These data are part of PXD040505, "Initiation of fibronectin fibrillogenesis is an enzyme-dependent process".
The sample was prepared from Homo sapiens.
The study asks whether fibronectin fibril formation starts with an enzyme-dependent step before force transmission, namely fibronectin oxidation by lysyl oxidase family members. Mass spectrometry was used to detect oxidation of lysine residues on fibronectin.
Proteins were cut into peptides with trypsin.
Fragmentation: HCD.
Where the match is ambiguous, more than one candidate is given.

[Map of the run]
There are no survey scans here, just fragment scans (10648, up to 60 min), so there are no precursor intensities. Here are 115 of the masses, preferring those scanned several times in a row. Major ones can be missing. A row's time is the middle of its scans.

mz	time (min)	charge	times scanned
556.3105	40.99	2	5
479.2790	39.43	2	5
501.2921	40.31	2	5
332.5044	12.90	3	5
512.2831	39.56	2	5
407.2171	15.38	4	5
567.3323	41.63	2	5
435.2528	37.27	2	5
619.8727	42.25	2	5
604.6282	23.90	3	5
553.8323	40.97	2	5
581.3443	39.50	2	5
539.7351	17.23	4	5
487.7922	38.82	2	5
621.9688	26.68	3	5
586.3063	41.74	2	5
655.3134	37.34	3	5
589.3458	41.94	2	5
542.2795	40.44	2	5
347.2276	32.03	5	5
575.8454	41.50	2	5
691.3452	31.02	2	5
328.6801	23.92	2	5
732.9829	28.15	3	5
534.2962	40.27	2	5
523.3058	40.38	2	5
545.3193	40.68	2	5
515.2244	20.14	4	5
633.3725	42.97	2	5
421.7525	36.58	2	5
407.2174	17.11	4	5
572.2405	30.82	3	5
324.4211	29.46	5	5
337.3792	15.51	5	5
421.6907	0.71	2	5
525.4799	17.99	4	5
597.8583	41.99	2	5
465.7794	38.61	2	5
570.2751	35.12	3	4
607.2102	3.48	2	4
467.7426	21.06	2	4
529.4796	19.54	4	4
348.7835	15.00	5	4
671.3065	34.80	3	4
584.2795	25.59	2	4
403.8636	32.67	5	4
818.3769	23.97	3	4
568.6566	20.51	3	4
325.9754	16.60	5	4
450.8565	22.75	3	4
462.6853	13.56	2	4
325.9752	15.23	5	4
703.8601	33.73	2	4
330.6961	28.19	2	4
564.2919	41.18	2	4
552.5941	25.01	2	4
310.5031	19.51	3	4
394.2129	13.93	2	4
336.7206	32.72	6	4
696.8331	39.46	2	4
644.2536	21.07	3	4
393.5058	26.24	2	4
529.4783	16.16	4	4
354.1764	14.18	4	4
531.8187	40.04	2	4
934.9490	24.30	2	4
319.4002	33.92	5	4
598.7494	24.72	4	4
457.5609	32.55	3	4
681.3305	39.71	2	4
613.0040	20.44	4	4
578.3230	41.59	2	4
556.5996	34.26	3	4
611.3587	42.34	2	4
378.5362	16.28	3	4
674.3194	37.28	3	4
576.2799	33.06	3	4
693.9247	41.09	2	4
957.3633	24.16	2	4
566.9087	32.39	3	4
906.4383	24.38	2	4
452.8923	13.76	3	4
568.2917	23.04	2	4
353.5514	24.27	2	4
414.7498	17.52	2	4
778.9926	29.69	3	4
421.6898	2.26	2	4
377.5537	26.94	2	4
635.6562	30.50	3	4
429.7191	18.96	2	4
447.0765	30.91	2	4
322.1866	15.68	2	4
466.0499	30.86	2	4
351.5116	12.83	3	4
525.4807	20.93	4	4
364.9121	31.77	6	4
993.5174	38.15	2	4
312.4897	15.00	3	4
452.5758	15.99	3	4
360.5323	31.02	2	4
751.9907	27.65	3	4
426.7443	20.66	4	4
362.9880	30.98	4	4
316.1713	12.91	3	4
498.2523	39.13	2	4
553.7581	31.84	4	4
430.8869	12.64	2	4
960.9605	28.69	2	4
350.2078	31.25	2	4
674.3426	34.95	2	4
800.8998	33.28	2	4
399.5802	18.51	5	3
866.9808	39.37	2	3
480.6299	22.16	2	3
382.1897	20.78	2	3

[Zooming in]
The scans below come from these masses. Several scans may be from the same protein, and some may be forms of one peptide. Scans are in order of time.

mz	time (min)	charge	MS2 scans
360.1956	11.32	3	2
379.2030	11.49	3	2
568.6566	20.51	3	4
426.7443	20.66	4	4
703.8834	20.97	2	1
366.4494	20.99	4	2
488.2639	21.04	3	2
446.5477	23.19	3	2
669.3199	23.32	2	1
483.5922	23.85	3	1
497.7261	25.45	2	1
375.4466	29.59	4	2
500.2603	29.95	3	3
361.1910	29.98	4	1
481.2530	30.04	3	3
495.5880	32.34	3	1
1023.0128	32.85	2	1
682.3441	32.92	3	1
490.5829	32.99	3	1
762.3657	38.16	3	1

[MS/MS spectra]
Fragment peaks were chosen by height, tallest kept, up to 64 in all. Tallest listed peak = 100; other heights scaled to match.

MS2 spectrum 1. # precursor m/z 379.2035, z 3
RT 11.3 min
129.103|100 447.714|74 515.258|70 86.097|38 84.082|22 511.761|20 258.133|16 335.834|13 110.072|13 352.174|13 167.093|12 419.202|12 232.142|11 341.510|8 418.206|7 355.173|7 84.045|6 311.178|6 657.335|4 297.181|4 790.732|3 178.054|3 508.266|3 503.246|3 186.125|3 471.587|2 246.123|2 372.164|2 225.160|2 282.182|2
Identified fragments: [(84.05, "immonium E-H2O"), (84.08, "immonium K-NH3"), (86.10, "immonium L/I"), (110.07, "immonium H"), (186.13, "internal KG"), (225.16, "b2-NH3"), (232.14, "y2"), (258.13, "y5++"), (282.18, "b3-NH3"), (311.18, "b6++"), (341.51, "y10+++"), (355.17, "y6++"), (418.21, "y4"), (419.20, "y8++"), (447.71, "y9++"), (503.25, "y10-NH3++"), (511.76, "y10++"), (515.26, "y5")]
Best match: LKGGAH[+57.0215]PGEGR
Conf.: strong, 90%
Protein: Lysyl oxidase homolog 3 (LOXL3, P58215)

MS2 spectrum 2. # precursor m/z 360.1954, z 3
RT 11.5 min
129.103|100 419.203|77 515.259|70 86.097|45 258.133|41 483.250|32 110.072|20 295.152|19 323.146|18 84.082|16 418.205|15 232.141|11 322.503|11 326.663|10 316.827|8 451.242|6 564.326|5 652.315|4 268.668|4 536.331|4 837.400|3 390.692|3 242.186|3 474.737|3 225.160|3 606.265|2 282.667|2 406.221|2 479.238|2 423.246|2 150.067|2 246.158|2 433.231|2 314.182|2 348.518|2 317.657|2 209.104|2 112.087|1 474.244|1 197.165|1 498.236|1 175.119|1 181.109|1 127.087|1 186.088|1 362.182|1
Relative to scan 1, this peptide measures about 57.02 Da lighter. The peaks in common include that scan's y2, y4, y5 and y5++. Shifted by that mass, divided by the ion's charge: that scan's b6++ to 282.67, y6++ to 326.66, y8++ to 390.69, y9++ to 419.20, y10++ to 483.25.
Identified fragments: [(84.08, "immonium K-NH3"), (86.10, "immonium L/I"), (110.07, "immonium H"), (112.09, "immonium R-NH3"), (175.12, "y1"), (181.11, "internal AH-CO"), (186.09, "internal GGA"), (209.10, "internal AH"), (225.16, "b2-NH3"), (232.14, "y2"), (242.19, "b2"), (258.13, "y5++"), (282.67, "b6++"), (314.18, "internal KGGA"), (317.66, "y6-H2O++"), (322.50, "y10+++"), (323.15, "internal GGAH"), (326.66, "y6++"), (362.18, "y7++"), (390.69, "y8++"), (418.21, "y4"), (419.20, "y9++"), (474.24, "y10-H2O++"), (474.74, "y10-NH3++"), (483.25, "y10++"), (498.24, "y5-NH3"), (515.26, "y5"), (536.33, "a6"), (564.33, "b6"), (652.32, "y6"), (837.40, "y9")]
Best match: LKGGAHPGEGR
Conf.: very strong, 99%
Protein: Lysyl oxidase homolog 3 (LOXL3, P58215)

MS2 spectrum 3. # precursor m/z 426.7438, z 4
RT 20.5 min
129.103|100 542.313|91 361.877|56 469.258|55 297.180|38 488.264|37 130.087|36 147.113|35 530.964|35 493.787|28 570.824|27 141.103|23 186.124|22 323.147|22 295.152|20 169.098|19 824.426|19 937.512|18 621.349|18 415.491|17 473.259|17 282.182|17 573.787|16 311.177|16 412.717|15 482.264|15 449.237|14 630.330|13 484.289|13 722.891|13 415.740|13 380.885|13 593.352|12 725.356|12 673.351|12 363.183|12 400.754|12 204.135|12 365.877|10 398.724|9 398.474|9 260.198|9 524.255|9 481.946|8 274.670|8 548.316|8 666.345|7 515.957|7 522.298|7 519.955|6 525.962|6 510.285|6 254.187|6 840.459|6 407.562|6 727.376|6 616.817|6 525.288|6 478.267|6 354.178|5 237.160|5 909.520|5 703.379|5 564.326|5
Identified fragments: nothing assigned
Best match: unknown

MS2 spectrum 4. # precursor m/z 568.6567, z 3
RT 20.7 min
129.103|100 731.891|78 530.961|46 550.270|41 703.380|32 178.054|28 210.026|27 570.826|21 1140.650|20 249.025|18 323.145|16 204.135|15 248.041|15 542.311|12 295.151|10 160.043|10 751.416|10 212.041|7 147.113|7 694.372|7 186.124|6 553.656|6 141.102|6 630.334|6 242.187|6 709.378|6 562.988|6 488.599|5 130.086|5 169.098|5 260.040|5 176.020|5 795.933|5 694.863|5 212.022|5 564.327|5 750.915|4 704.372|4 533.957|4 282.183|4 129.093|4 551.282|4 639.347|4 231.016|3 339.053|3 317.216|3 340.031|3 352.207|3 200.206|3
Identified fragments: nothing assigned
Best match: unidentified

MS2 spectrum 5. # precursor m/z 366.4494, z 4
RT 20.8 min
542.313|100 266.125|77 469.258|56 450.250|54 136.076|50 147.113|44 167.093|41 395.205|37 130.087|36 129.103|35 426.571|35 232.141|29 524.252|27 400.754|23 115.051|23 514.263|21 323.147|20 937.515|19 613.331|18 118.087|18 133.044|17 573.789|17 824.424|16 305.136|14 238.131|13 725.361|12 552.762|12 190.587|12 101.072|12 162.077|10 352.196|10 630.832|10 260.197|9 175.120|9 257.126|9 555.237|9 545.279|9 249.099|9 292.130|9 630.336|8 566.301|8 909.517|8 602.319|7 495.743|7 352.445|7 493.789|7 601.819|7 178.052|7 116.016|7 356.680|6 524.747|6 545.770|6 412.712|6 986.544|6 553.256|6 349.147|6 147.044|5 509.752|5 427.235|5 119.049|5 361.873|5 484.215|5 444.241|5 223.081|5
Identified fragments: nothing assigned
Best match: no confident match

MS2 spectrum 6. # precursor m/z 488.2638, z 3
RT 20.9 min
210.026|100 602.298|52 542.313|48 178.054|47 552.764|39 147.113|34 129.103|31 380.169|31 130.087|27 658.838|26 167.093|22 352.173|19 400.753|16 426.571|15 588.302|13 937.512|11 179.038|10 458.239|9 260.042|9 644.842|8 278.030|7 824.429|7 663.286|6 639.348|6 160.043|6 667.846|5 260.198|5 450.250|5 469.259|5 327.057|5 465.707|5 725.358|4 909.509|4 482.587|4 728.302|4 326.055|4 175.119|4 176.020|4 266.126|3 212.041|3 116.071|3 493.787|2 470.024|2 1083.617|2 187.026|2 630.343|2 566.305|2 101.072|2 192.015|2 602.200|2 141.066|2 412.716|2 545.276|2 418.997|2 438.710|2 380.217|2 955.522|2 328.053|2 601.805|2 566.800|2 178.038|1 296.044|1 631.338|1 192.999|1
Identified fragments: [(129.10, "y1-H2O"), (130.09, "y1-NH3"), (147.11, "y1"), (260.20, "y2"), (266.13, "internal AH[+57.0215]"), (352.17, "a4"), (380.17, "b4"), (400.75, "y7++"), (426.57, "y11+++"), (438.71, "b9++"), (450.25, "y12+++"), (469.26, "y13+++"), (482.59, "parent-NH3+++"), (493.79, "y9++"), (542.31, "y10++"), (552.76, "b11++"), (602.30, "b12++"), (630.34, "y11-H2O++"), (639.35, "y11++"), (658.84, "b13++"), (663.29, "b7"), (1083.62, "y10")]
Best match: GGAH[+57.0215]PGEGRVEVLK
Conf.: moderate, 75%
Other possibilities: [+57.0215]-GGAHPGEGRVEVLK - very weak, 10%
Localization is not certain.
Protein: Lysyl oxidase homolog 3 (LOXL3, P58215)

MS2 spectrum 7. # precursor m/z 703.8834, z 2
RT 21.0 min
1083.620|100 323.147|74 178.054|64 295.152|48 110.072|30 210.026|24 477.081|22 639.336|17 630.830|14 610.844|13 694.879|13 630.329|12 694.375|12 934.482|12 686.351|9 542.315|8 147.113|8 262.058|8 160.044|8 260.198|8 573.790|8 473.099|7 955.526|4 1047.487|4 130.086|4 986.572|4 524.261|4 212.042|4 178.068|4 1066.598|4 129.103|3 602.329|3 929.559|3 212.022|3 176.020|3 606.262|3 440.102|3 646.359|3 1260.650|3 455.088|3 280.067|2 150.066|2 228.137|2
Identified fragments: [(110.07, "immonium H"), (129.10, "y1-H2O"), (130.09, "y1-NH3"), (147.11, "y1"), (260.20, "y2"), (295.15, "a4"), (323.15, "b4"), (524.26, "b11++"), (542.32, "y10++"), (573.79, "b12++"), (602.33, "y11-NH3++"), (606.26, "b7"), (610.84, "y11++"), (630.33, "b13++"), (630.83, "b13++ isotope"), (646.36, "y12++"), (694.38, "parent-H2O++"), (694.88, "parent-NH3++"), (929.56, "y8"), (986.57, "y9"), (1047.49, "b11"), (1066.60, "y10-NH3"), (1083.62, "y10")]
Best match: GGAHPGEGRVEVLK via the M+1 peak
Conf.: very strong, 99%
Protein: Lysyl oxidase homolog 3 (LOXL3, P58215)

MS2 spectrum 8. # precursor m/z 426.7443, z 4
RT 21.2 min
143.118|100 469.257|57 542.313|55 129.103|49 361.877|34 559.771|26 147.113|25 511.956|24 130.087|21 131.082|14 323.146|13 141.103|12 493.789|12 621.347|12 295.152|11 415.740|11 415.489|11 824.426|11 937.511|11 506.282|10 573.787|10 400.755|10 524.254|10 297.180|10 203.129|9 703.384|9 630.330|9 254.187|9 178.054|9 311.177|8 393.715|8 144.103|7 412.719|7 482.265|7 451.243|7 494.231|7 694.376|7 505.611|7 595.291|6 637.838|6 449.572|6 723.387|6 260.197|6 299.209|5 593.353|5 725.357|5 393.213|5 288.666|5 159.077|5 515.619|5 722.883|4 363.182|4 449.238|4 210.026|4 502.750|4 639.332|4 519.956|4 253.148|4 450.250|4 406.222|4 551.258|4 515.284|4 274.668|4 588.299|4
Identified fragments: [(129.10, "y1-H2O"), (130.09, "y1-NH3"), (141.10, "b2-H2O++"), (147.11, "y1"), (260.20, "y2"), (299.21, "b2"), (311.18, "b6++"), (323.15, "internal GGAH"), (361.88, "y10+++"), (400.76, "y7++"), (406.22, "b12+++"), (449.24, "b13+++"), (449.57, "b13+++ isotope"), (450.25, "y13+++"), (469.26, "y14+++"), (482.27, "b14+++"), (493.79, "y9++"), (519.96, "b15+++"), (542.31, "y10++"), (593.35, "a6"), (621.35, "b6"), (694.38, "y14-H2O++"), (703.38, "y14++"), (722.88, "b14++"), (723.39, "b14++ isotope")]
Best match: LK[+57.0215]GGAHPGEGRVEVLK
Conf.: very weak, 35%
Other possibilities: [+57.0215]-LKGGAHPGEGRVEVLK - very weak, 25%; LKGGAH[+57.0215]PGEGRVEVLK - very weak, 25%; none of these - very weak, 15%
Localization is not certain.
Protein: Lysyl oxidase homolog 3 (LOXL3, P58215)

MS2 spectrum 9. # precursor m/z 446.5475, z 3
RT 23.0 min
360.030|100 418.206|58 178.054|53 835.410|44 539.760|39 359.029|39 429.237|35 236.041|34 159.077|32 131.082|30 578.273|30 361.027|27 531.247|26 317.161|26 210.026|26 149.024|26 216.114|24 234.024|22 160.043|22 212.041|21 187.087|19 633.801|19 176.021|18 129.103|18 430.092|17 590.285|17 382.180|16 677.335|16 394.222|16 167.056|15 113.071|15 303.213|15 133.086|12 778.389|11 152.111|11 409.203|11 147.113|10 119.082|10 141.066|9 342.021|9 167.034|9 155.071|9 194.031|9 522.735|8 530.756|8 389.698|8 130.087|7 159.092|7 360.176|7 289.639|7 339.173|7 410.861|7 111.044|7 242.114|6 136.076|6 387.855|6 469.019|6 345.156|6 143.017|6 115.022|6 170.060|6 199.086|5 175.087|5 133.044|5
Identified fragments: nothing assigned
Best match: no confident match

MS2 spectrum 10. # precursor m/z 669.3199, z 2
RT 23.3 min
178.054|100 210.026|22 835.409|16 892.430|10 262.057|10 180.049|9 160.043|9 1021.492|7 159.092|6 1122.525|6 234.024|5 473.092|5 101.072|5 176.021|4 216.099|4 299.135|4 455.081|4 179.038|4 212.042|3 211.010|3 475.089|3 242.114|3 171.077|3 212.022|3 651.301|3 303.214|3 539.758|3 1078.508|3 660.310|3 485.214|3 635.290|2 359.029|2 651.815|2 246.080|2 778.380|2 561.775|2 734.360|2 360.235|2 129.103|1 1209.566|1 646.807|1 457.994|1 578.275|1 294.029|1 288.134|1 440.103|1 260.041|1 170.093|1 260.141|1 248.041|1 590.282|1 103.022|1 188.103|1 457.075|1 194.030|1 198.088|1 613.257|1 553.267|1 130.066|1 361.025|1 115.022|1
Identified fragments: [(101.07, "a1"), (129.10, "y1-H2O"), (159.09, "immonium W"), (188.10, "a2"), (198.09, "b2-H2O"), (216.10, "b2"), (299.14, "b3-H2O"), (303.21, "y2"), (485.21, "b4-H2O"), (553.27, "y9-NH3++"), (561.78, "y9++"), (578.28, "y4"), (660.31, "parent-H2O++"), (778.38, "y6"), (835.41, "y7"), (1021.49, "y8"), (1122.53, "y9"), (1209.57, "y10")]
Best match: [+57.0215]-ASTWGTVC[+57.0215]DRK
Conf.: moderate, 75%
Other possibilities: none of these - very weak, 25%
Protein: Lysyl oxidase homolog 3 (LOXL3, P58215), if the peptide is right

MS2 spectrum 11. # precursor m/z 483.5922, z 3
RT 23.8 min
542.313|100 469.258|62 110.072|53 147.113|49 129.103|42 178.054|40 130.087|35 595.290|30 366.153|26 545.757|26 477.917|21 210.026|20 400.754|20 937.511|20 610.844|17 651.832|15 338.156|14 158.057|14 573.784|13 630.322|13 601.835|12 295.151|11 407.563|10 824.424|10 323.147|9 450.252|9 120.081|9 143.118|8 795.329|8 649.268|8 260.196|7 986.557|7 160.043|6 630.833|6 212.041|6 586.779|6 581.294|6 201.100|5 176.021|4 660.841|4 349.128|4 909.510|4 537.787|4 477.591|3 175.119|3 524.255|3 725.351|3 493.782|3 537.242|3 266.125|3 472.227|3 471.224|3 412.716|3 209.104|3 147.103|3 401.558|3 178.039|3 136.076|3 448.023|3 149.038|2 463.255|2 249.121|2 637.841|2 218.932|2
Identified fragments: [(110.07, "immonium H"), (129.10, "y1-H2O"), (130.09, "y1-NH3"), (147.11, "y1"), (158.06, "b2"), (201.10, "a3"), (209.10, "internal AH"), (260.20, "y2"), (266.13, "internal GAH"), (338.16, "a4"), (366.15, "b4"), (400.75, "y7++"), (407.56, "y11+++"), (450.25, "y13+++"), (472.23, "b10-H2O++"), (477.59, "parent-H2O+++"), (477.92, "parent-NH3+++"), (493.78, "y9++"), (537.24, "b11-NH3++"), (542.31, "y10++"), (545.76, "b11++"), (586.78, "b12-NH3++"), (595.29, "b12++"), (601.84, "y11-H2O++"), (610.84, "y11++"), (637.84, "y12-NH3++"), (649.27, "b7"), (651.83, "b13++"), (986.56, "y9")]
Best match: [+43.0058]-GGAHPGEGRVEVLK
Conf.: strong, 85%
Other possibilities: none of these - very weak, 15%
Protein: Lysyl oxidase homolog 3 (LOXL3, P58215)

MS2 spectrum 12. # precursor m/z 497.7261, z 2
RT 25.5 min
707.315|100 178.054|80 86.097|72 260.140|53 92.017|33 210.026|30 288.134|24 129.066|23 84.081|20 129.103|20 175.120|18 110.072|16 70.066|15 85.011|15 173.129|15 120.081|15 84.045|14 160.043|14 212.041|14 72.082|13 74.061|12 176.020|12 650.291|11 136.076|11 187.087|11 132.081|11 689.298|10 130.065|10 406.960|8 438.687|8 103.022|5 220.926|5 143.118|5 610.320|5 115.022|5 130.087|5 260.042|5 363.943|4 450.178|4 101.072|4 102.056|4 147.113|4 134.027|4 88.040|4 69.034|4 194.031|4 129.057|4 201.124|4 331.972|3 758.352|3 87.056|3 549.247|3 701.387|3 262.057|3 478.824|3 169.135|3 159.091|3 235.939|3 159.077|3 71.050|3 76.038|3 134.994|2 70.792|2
Identified fragments: [(72.08, "immonium V"), (74.06, "a1"), (88.04, "immonium D"), (159.09, "immonium W"), (175.12, "y1"), (260.14, "a2"), (288.13, "b2"), (438.69, "y7-NH3++"), (450.18, "y3"), (549.25, "y4"), (650.29, "y5"), (689.30, "y6-H2O"), (707.32, "y6")]
Best match: TWGTVC[+57.0215]DR
Conf.: very strong, 99%
Protein: Lysyl oxidase homolog 3 (LOXL3, P58215)

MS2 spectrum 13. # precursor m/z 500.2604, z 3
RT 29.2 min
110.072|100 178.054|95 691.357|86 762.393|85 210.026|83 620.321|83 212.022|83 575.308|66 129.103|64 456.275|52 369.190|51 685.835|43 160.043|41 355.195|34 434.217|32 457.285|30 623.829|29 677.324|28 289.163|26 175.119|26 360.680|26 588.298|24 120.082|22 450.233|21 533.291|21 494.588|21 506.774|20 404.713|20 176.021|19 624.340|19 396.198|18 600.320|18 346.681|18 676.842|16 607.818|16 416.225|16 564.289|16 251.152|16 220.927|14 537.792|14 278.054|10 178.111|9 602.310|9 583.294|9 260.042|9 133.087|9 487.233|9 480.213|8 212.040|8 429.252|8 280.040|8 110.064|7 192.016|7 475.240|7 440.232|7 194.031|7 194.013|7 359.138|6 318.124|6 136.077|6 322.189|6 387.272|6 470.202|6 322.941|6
Identified fragments: [(110.07, "immonium H"), (175.12, "y1"), (251.15, "internal LH"), (318.12, "y2-NH3"), (322.19, "internal LHA"), (359.14, "internal WD[+57.0215]"), (360.68, "b5-NH3++"), (369.19, "b5++"), (396.20, "b6-NH3++"), (404.71, "b6++"), (434.22, "y3"), (440.23, "b7++"), (450.23, "y8++"), (470.20, "b3-NH3"), (487.23, "b3"), (494.59, "parent-NH3+++"), (506.77, "y9++"), (533.29, "y4"), (583.29, "b4-NH3"), (600.32, "b4"), (602.31, "y5-H2O"), (620.32, "y5"), (676.84, "y11-H2O++"), (677.32, "y11-NH3++"), (685.84, "y11++"), (691.36, "y6"), (762.39, "y7")]
Best match: KWD[+57.0215]LHAASVVC[+57.0215]R
Conf.: moderate, 65%
Other possibilities: none of these - very weak, 35%
Protein: Lysyl oxidase homolog 3 (LOXL3, P58215), if the peptide is right

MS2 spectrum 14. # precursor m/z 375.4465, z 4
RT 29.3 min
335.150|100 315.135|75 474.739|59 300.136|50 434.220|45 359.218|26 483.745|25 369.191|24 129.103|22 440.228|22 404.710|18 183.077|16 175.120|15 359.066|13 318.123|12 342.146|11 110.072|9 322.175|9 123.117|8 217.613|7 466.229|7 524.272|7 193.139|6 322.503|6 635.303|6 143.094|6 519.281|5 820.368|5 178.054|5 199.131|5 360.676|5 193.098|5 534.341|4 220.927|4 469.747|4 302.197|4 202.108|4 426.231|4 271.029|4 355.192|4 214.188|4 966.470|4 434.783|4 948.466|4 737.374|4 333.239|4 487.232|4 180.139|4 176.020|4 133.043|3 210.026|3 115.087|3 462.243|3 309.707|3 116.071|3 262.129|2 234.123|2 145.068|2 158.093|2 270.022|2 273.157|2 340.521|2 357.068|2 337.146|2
Identified fragments: [(110.07, "immonium H"), (133.04, "immonium C(cam)"), (158.09, "y1-NH3"), (175.12, "y1"), (217.61, "y3++"), (318.12, "y2-NH3"), (335.15, "y2"), (360.68, "b5-NH3++"), (369.19, "b5++"), (404.71, "b6++"), (434.22, "y3"), (440.23, "b7++"), (474.74, "b8-H2O++"), (483.75, "b8++"), (487.23, "b3"), (524.27, "b9-H2O++"), (737.37, "b5"), (948.47, "b8-H2O")]
Best match: [+57.0215]-KWDLHAASVVC[+57.0215]R
Conf.: very weak, 25%
Other possibilities: KWD[+57.0215]LHAASVVC[+57.0215]R - very weak, 25%; KWDLH[+57.0215]AASVVC[+57.0215]R - very weak, 10%; K[+57.0215]WDLHAASVVC[+57.0215]R - very weak, 10%; none of these - very weak, 30%
Localization is not certain.
Protein: Lysyl oxidase homolog 3 (LOXL3, P58215), if the peptide is right

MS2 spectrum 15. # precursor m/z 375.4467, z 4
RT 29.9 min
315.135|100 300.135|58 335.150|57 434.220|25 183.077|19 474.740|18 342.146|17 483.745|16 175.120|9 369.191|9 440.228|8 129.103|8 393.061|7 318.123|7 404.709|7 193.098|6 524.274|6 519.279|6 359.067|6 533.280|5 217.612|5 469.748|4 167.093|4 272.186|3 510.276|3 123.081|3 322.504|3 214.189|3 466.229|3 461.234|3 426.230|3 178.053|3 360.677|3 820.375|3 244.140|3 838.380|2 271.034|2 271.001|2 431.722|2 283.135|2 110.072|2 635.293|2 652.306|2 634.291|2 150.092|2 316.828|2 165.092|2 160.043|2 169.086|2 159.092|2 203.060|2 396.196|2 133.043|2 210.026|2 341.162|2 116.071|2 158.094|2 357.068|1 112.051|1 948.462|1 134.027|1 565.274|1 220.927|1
Identified fragments: [(110.07, "immonium H"), (133.04, "immonium C(cam)"), (158.09, "b2++"), (159.09, "immonium W"), (175.12, "y1"), (217.61, "y3++"), (318.12, "y2-NH3"), (335.15, "y2"), (360.68, "b5-NH3++"), (369.19, "b5++"), (396.20, "b6-NH3++"), (404.71, "b6++"), (434.22, "y3"), (440.23, "b7++"), (474.74, "b8-H2O++"), (483.75, "b8++"), (524.27, "b9-H2O++"), (948.46, "b8-H2O")]
Best match: KWDLH[+57.0215]AASVVC[+57.0215]R
Conf.: weak, 40%
Other possibilities: [+57.0215]-KWDLHAASVVC[+57.0215]R - very weak, 15%; KWD[+57.0215]LHAASVVC[+57.0215]R - very weak, 10%; none of these - very weak, 35%
Localization is not certain.
Protein: Lysyl oxidase homolog 3 (LOXL3, P58215), if the peptide is right

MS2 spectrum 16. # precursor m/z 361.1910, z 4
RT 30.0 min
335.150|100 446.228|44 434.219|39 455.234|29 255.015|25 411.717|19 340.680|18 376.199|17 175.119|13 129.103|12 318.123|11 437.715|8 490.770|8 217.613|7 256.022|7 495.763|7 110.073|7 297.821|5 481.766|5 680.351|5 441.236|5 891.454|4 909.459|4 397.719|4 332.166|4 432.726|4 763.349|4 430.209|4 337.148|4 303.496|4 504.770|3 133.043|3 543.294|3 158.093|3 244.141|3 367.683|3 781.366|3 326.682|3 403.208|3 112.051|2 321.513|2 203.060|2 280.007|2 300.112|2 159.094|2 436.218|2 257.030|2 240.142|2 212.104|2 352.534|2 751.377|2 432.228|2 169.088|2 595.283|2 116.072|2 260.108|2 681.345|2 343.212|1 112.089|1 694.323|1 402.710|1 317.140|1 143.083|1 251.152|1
Identified fragments: [(110.07, "immonium H"), (133.04, "immonium C(cam)"), (143.08, "internal AA"), (158.09, "b2++"), (159.09, "immonium W"), (175.12, "y1"), (217.61, "y3++"), (251.15, "internal LH"), (260.11, "internal VC[+57.0215]"), (317.14, "y2-H2O"), (318.12, "y2-NH3"), (332.17, "b5-NH3++"), (335.15, "y2"), (340.68, "b5++"), (367.68, "b6-NH3++"), (376.20, "b6++"), (402.71, "b7-H2O++"), (403.21, "b7-NH3++"), (411.72, "b7++"), (430.21, "b3"), (434.22, "y3"), (446.23, "b8-H2O++"), (455.23, "b8++"), (495.76, "b9-H2O++"), (504.77, "b9++"), (543.29, "b4"), (680.35, "b5"), (891.45, "b8-H2O"), (909.46, "b8")]
Best match: KWDLHAASVVC[+57.0215]R
Conf.: very strong, 99%
Protein: Lysyl oxidase homolog 3 (LOXL3, P58215)

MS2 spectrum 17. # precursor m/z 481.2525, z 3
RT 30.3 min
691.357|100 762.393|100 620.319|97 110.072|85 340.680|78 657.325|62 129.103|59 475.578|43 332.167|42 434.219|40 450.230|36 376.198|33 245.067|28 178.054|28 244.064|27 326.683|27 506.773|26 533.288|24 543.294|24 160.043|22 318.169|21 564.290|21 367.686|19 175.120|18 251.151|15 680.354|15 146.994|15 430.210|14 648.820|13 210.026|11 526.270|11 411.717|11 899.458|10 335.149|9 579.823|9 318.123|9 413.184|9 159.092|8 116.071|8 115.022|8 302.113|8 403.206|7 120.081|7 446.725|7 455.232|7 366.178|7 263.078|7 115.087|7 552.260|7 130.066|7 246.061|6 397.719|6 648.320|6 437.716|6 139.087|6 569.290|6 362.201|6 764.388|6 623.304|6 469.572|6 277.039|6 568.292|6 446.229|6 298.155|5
The same neutral mass as scan 16, in a different charge state and at about the same time. Recurring here: scan 16's b5, b5++, b6++, b7++, b8++, y1, y2 and y3.
Identified fragments: [(110.07, "immonium H"), (159.09, "immonium W"), (175.12, "y1"), (251.15, "internal LH"), (298.16, "b2-NH3"), (302.11, "internal WD"), (318.12, "y2-NH3"), (332.17, "b5-NH3++"), (335.15, "y2"), (340.68, "b5++"), (366.18, "internal DLH"), (367.69, "b6-NH3++"), (376.20, "b6++"), (403.21, "b7-NH3++"), (411.72, "b7++"), (413.18, "b3-NH3"), (430.21, "b3"), (434.22, "y3"), (446.23, "b8-H2O++"), (446.73, "b8-NH3++"), (450.23, "y8++"), (455.23, "b8++"), (475.58, "parent-NH3+++"), (506.77, "y9++"), (526.27, "b4-NH3"), (533.29, "y4"), (543.29, "b4"), (552.26, "internal WDLH"), (564.29, "y10++"), (620.32, "y5"), (648.32, "y11-H2O++"), (657.33, "y11++"), (680.35, "b5"), (691.36, "y6"), (762.39, "y7"), (899.46, "y8")]
Best match: KWDLHAASVVC[+57.0215]R
Conf.: very strong, 99%
Protein: Lysyl oxidase homolog 3 (LOXL3, P58215)

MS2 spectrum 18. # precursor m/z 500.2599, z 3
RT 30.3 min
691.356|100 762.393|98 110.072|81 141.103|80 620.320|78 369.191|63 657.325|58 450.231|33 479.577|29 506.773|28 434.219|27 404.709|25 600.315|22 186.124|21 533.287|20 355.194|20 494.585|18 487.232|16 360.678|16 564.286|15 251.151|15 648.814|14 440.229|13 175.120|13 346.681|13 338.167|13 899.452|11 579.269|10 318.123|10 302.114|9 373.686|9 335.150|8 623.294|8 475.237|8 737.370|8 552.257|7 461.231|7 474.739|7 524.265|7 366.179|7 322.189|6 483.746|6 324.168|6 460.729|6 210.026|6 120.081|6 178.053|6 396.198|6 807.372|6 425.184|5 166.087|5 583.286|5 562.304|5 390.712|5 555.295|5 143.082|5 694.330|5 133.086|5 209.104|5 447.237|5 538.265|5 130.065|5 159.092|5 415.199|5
Compared with scan 17, the neutral mass is about 57.02 Da heavier. Shared peaks include scan 17's y5, y6, y7, y8, y8++, y9++, y10++ and y11++. Moved by the same mass, divided by the ion's charge: that scan's b3 to 487.23, b4 to 600.32, b5 to 737.37, b5++ to 369.19, b6++ to 404.71.
Identified fragments: [(110.07, "immonium H"), (143.08, "internal AA"), (159.09, "immonium W"), (175.12, "y1"), (186.12, "b1"), (209.10, "internal HA"), (251.15, "internal LH"), (302.11, "internal WD"), (318.12, "y2-NH3"), (322.19, "internal LHA"), (335.15, "y2"), (360.68, "b5-NH3++"), (366.18, "internal DLH"), (369.19, "b5++"), (396.20, "b6-NH3++"), (404.71, "b6++"), (415.20, "internal WDL"), (434.22, "y3"), (440.23, "b7++"), (450.23, "y8++"), (474.74, "b8-H2O++"), (475.24, "b8-H2O++ isotope"), (483.75, "b8++"), (487.23, "b3"), (494.59, "parent-NH3+++"), (506.77, "y9++"), (533.29, "y4"), (552.26, "internal WDLH"), (564.29, "y10++"), (583.29, "b4-NH3"), (600.32, "b4"), (620.32, "y5"), (648.81, "y11-NH3++"), (657.33, "y11++"), (691.36, "y6"), (737.37, "b5"), (762.39, "y7"), (899.45, "y8")]
Best match: [+57.0215]-KWDLHAASVVC[+57.0215]R
Conf.: moderate, 75%
Other possibilities: K[+57.0215]WDLHAASVVC[+57.0215]R - very weak, 15%
Localization is not certain.
Protein: Lysyl oxidase homolog 3 (LOXL3, P58215)

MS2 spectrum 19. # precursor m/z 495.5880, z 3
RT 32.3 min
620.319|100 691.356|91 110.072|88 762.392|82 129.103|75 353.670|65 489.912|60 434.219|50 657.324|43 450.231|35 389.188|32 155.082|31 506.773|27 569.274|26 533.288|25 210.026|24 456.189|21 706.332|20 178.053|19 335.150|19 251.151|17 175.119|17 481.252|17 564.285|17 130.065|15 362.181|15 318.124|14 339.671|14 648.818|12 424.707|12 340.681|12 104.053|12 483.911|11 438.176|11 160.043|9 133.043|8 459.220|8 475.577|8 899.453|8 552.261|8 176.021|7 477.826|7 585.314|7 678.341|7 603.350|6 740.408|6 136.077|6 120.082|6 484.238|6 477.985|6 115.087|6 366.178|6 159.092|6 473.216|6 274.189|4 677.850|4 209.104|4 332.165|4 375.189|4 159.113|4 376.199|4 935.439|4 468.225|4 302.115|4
Compared with scan 17, this peptide measures about 43.01 Da heavier. The peaks in common include scan 17's y5, y6, y7, y8, y8++, y9++, y10++ and y11++. Shifted by that mass, divided by the ion's charge: that scan's b3 to 473.22, b5++ to 362.18.
Identified fragments: [(110.07, "immonium H"), (133.04, "immonium C(cam)"), (159.09, "immonium W"), (175.12, "y1"), (209.10, "internal HA"), (251.15, "internal LH"), (302.12, "internal WD"), (318.12, "y2-NH3"), (335.15, "y2"), (353.67, "b5-NH3++"), (362.18, "b5++"), (366.18, "internal DLH"), (389.19, "b6-NH3++"), (424.71, "b7-NH3++"), (434.22, "y3"), (450.23, "y8++"), (456.19, "b3-NH3"), (468.23, "b8-NH3++"), (473.22, "b3"), (489.91, "parent-NH3+++"), (506.77, "y9++"), (533.29, "y4"), (552.26, "internal WDLH"), (564.29, "y10++"), (569.27, "b4-NH3"), (620.32, "y5"), (648.82, "y11-NH3++"), (657.32, "y11++"), (691.36, "y6"), (706.33, "b5-NH3"), (762.39, "y7"), (899.45, "y8"), (935.44, "b8-NH3")]
Best match: [+43.0058]-KWDLHAASVVC[+57.0215]R
Conf.: moderate, 70%
Other possibilities: K[+43.0058]WDLHAASVVC[+57.0215]R - very weak, 20%
Localization is not certain.
Protein: Lysyl oxidase homolog 3 (LOXL3, P58215)

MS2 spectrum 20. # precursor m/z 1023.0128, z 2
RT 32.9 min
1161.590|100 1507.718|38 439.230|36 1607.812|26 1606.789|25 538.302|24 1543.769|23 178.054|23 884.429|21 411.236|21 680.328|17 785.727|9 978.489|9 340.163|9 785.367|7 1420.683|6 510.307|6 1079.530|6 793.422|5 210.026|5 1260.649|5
Identified fragments: [(340.16, "b5"), (411.24, "a6"), (439.23, "b6"), (510.31, "a7"), (538.30, "b7"), (785.37, "b9"), (884.43, "b10"), (1161.59, "y12"), (1260.65, "y13"), (1420.68, "y14"), (1507.72, "y15"), (1606.79, "y16")]
Best match: GGGPAVVSC[+57.0215]VPGPVYAASSGQK
Conf.: strong, 90%
Protein: Lysyl oxidase homolog 3 (LOXL3, P58215)

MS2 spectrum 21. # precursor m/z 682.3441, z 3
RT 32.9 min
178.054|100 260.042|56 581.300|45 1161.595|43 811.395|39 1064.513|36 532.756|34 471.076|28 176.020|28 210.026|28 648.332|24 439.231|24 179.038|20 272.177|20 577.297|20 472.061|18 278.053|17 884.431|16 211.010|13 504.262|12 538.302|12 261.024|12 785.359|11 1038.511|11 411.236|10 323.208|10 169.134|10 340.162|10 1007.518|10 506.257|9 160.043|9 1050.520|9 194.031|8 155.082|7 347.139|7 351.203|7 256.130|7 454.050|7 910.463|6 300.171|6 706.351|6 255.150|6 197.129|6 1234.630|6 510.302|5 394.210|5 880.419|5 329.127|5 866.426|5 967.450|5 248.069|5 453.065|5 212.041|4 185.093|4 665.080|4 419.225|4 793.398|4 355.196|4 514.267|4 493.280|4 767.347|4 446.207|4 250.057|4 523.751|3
The same neutral mass as scan 20, in a different charge state and at about the same time. Shared peaks include scan 20's b5, b6, b7, b9, b10 and y12.
Identified fragments: [(329.13, "internal VSC[+57.0215]-H2O"), (340.16, "b5"), (347.14, "internal VSC[+57.0215]"), (351.20, "internal VPGP"), (411.24, "a6"), (419.23, "y4"), (439.23, "b6"), (446.21, "internal VVSC[+57.0215]"), (504.26, "y10++"), (506.26, "y5"), (510.30, "a7"), (514.27, "internal PGPVY"), (538.30, "b7"), (577.30, "y6"), (581.30, "y12++"), (648.33, "y7"), (767.35, "b9-H2O"), (785.36, "b9"), (811.40, "y8"), (866.43, "b10-H2O"), (884.43, "b10"), (910.46, "y9"), (1007.52, "y10"), (1038.51, "b12"), (1161.60, "y12"), (1234.63, "b14")]
Best match: GGGPAVVSC[+57.0215]VPGPVYAASSGQK
Conf.: very strong, 99%
Protein: Lysyl oxidase homolog 3 (LOXL3, P58215)

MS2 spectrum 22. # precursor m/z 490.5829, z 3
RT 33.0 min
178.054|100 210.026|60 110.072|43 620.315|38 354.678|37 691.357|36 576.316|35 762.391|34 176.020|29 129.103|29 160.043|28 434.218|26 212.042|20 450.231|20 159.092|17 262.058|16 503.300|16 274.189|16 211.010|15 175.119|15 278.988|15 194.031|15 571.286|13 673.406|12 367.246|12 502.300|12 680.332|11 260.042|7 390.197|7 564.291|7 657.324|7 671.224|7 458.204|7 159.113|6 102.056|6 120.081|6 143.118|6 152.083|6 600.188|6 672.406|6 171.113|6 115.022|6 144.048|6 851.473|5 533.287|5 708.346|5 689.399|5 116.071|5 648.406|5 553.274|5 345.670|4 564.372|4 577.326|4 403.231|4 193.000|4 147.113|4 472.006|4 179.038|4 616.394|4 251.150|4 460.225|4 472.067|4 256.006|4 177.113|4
Relative to scan 17, this peptide measures about 27.99 Da heavier. The peaks in common include scan 17's y3, y4, y5, y6, y7, y8++, y10++ and y11++. Shifted by that mass, divided by the ion's charge: scan 17's b3 to 458.20, b4 to 571.29, b5 to 708.35, b5++ to 354.68, b6++ to 390.20.
Identified fragments: [(110.07, "immonium H"), (129.10, "a1"), (159.09, "immonium W"), (175.12, "y1"), (345.67, "b5-H2O++"), (354.68, "b5++"), (390.20, "b6++"), (434.22, "y3"), (450.23, "y8++"), (458.20, "b3"), (460.23, "b8-H2O++"), (533.29, "y4"), (553.27, "b4-H2O"), (564.29, "y10++"), (571.29, "b4"), (620.32, "y5"), (657.32, "y11++"), (691.36, "y6"), (708.35, "b5"), (762.39, "y7")]
Best match: [+27.9949]-KWDLHAASVVC[+57.0215]R
Conf.: moderate, 80%
Other possibilities: none of these - very weak, 20%
Protein: Lysyl oxidase homolog 3 (LOXL3, P58215), if the peptide is right

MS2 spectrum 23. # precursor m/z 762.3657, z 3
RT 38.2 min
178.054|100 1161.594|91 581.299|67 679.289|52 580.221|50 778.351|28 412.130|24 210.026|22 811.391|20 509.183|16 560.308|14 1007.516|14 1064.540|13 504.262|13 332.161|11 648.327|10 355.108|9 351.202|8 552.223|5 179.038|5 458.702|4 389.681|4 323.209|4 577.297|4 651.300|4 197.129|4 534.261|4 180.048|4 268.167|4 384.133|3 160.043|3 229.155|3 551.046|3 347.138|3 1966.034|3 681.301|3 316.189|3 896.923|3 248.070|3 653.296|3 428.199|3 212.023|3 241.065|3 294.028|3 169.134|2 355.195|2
Against scan 20, the neutral mass is about 240.06 Da heavier. Shared peaks include scan 20's y12. Shifted by that mass: that scan's b5 to 580.22 (b7 here), b6 to 679.29 (b8 here), b7 to 778.35 (b9 here).
Identified fragments: [(169.13, "internal VP-CO"), (197.13, "internal VP"), (241.07, "b2"), (248.07, "internal SC[+57.0215]"), (268.17, "internal PAV"), (347.14, "internal VSC[+57.0215]"), (351.20, "internal VPGP"), (355.11, "b4"), (384.13, "a5"), (412.13, "b5"), (504.26, "y10++"), (509.18, "b6"), (552.22, "a7"), (577.30, "y6"), (580.22, "b7"), (581.30, "y12++"), (648.33, "y7"), (679.29, "b8"), (778.35, "b9"), (811.39, "y8"), (1007.52, "y10"), (1064.54, "y11"), (1161.59, "y12")]
Best match: C[+39.9949]PGGGPAVVSC[+57.0215]VPGPVYAASSGQK
Conf.: moderate, 70%
Other possibilities: none of these - very weak, 30%
Protein: Lysyl oxidase homolog 3 (LOXL3, P58215), if the peptide is right

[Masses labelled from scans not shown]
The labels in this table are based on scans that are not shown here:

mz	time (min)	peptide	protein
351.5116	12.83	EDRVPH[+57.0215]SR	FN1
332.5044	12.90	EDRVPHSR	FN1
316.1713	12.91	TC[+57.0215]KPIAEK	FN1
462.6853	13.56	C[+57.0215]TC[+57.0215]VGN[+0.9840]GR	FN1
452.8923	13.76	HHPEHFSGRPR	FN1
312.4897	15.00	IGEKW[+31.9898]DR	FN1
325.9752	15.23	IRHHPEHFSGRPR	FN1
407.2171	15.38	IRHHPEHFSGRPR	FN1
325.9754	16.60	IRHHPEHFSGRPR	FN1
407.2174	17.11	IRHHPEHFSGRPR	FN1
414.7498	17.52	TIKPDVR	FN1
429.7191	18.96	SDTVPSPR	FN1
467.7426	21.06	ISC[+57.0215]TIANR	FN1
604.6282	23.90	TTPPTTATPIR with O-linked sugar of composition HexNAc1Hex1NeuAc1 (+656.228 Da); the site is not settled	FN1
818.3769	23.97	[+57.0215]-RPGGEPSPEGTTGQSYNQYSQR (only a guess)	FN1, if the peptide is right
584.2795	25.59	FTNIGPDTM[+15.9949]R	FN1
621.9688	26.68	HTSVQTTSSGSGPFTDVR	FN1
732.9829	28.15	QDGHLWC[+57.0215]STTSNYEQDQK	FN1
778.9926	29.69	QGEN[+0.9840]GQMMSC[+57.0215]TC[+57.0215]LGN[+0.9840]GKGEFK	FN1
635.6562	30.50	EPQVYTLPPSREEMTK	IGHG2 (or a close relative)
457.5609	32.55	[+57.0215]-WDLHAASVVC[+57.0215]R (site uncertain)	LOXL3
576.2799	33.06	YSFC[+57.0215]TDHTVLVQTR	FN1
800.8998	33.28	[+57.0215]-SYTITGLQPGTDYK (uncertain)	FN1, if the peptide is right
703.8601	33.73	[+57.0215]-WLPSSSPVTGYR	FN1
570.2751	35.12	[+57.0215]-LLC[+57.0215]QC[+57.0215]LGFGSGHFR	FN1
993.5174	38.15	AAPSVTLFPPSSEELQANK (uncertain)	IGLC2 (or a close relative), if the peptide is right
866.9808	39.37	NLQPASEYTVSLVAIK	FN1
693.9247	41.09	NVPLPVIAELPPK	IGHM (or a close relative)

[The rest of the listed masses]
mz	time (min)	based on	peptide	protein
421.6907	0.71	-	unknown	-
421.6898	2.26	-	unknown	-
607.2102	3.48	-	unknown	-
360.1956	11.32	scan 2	LKGGAHPGEGR	LOXL3
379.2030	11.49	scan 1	LKGGAH[+57.0215]PGEGR	LOXL3
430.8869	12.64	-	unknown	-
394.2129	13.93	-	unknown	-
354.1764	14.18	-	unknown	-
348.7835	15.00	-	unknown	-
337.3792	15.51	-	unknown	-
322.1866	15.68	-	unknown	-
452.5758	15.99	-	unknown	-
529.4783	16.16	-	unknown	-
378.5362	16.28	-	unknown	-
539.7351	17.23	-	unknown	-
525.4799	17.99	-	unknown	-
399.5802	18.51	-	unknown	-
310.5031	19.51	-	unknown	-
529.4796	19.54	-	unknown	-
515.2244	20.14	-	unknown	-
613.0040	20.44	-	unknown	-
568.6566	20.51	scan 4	unknown	-
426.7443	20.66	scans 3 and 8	LK[+57.0215]GGAHPGEGRVEVLK (site uncertain)	LOXL3
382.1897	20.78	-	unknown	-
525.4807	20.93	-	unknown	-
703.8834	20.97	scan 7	GGAHPGEGRVEVLK via the M+1 peak	LOXL3
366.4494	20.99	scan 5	unknown	-
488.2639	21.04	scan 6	GGAH[+57.0215]PGEGRVEVLK (site uncertain)	LOXL3
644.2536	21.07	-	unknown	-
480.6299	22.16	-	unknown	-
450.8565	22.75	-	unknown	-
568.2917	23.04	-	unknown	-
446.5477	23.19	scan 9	unknown	-
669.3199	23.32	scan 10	[+57.0215]-ASTWGTVC[+57.0215]DRK (uncertain)	LOXL3, if the peptide is right
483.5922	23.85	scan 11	[+43.0058]-GGAHPGEGRVEVLK	LOXL3
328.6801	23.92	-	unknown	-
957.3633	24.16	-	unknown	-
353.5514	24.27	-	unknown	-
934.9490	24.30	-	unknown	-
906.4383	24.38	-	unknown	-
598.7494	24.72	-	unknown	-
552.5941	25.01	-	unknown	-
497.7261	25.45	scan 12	TWGTVC[+57.0215]DR	LOXL3
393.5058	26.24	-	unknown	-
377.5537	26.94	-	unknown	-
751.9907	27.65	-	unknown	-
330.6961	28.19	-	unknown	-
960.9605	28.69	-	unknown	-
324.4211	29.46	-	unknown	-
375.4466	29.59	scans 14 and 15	KWDLH[+57.0215]AASVVC[+57.0215]R (only a guess)	LOXL3, if the peptide is right
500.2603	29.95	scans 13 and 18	[+57.0215]-KWDLHAASVVC[+57.0215]R (site uncertain)	LOXL3
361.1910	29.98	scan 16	KWDLHAASVVC[+57.0215]R	LOXL3
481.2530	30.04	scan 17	KWDLHAASVVC[+57.0215]R	LOXL3
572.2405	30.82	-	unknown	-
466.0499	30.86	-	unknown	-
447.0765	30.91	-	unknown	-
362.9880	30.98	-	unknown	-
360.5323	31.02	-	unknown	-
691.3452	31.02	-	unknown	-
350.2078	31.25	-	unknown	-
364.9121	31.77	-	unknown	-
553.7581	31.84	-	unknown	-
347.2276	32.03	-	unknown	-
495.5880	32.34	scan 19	[+43.0058]-KWDLHAASVVC[+57.0215]R (site uncertain)	LOXL3
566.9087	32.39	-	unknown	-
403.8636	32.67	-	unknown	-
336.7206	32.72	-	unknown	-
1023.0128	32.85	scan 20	GGGPAVVSC[+57.0215]VPGPVYAASSGQK	LOXL3
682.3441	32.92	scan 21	GGGPAVVSC[+57.0215]VPGPVYAASSGQK	LOXL3
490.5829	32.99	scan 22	[+27.9949]-KWDLHAASVVC[+57.0215]R (uncertain)	LOXL3, if the peptide is right
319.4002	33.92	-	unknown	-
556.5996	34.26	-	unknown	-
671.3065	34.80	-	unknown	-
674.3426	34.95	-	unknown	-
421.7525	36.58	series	likely a PEG-type polymer or detergent, in a series 44.026 Da apart in neutral mass	-
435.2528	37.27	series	likely a PEG-type polymer or detergent, in a series 44.026 Da apart in neutral mass	-
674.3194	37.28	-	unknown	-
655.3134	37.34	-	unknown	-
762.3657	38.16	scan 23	C[+39.9949]PGGGPAVVSC[+57.0215]VPGPVYAASSGQK (uncertain)	LOXL3, if the peptide is right
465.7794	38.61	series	likely a PEG-type polymer or detergent, in a series 44.026 Da apart in neutral mass	-
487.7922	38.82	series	likely a PEG-type polymer or detergent, in a series 44.026 Da apart in neutral mass	-
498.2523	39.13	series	likely a PEG-type polymer or detergent, in a series 44.026 Da apart in neutral mass	-
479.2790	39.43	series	likely a PEG-type polymer or detergent, in a series 44.026 Da apart in neutral mass	-
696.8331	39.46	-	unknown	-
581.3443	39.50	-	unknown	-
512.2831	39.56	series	likely a PEG-type polymer or detergent, in a series 44.026 Da apart in neutral mass	-
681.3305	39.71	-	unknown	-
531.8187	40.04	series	likely a PEG-type polymer or detergent, in a series 44.026 Da apart in neutral mass	-
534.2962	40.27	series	likely a PEG-type polymer or detergent, in a series 44.026 Da apart in neutral mass	-
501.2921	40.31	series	likely a PEG-type polymer or detergent, in a series 44.026 Da apart in neutral mass	-
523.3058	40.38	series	likely a PEG-type polymer or detergent, in a series 44.026 Da apart in neutral mass	-
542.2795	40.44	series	likely a PEG-type polymer or detergent, in a series 44.026 Da apart in neutral mass	-
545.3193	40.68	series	likely a PEG-type polymer or detergent, in a series 44.026 Da apart in neutral mass	-
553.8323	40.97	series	likely a PEG-type polymer or detergent, in a series 44.026 Da apart in neutral mass	-
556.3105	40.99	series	likely a PEG-type polymer or detergent, in a series 44.026 Da apart in neutral mass	-
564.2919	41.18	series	likely a PEG-type polymer or detergent, in a series 44.026 Da apart in neutral mass	-
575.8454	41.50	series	likely a PEG-type polymer or detergent, in a series 44.026 Da apart in neutral mass	-
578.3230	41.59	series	likely a PEG-type polymer or detergent, in a series 44.026 Da apart in neutral mass	-
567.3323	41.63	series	likely a PEG-type polymer or detergent, in a series 44.026 Da apart in neutral mass	-
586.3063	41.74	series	likely a PEG-type polymer or detergent, in a series 44.026 Da apart in neutral mass	-
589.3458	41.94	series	likely a PEG-type polymer or detergent, in a series 44.026 Da apart in neutral mass	-
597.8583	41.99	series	likely a PEG-type polymer or detergent, in a series 44.026 Da apart in neutral mass	-
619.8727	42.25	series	likely a PEG-type polymer or detergent, in a series 44.026 Da apart in neutral mass	-
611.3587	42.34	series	likely a PEG-type polymer or detergent, in a series 44.026 Da apart in neutral mass	-
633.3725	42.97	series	likely a PEG-type polymer or detergent, in a series 44.026 Da apart in neutral mass	-

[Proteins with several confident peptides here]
- Scans 1, 2, 6, 7, 8, 11, 12, 16, 17, 18, 19, 20 and 21: 6 peptides of Lysyl oxidase homolog 3 (LOXL3, P58215). These scans cover residues 273-294, 309-324 and 327-346 of its 753 residues. Scans 10, 13, 14, 15, 22 and 23 may belong here too.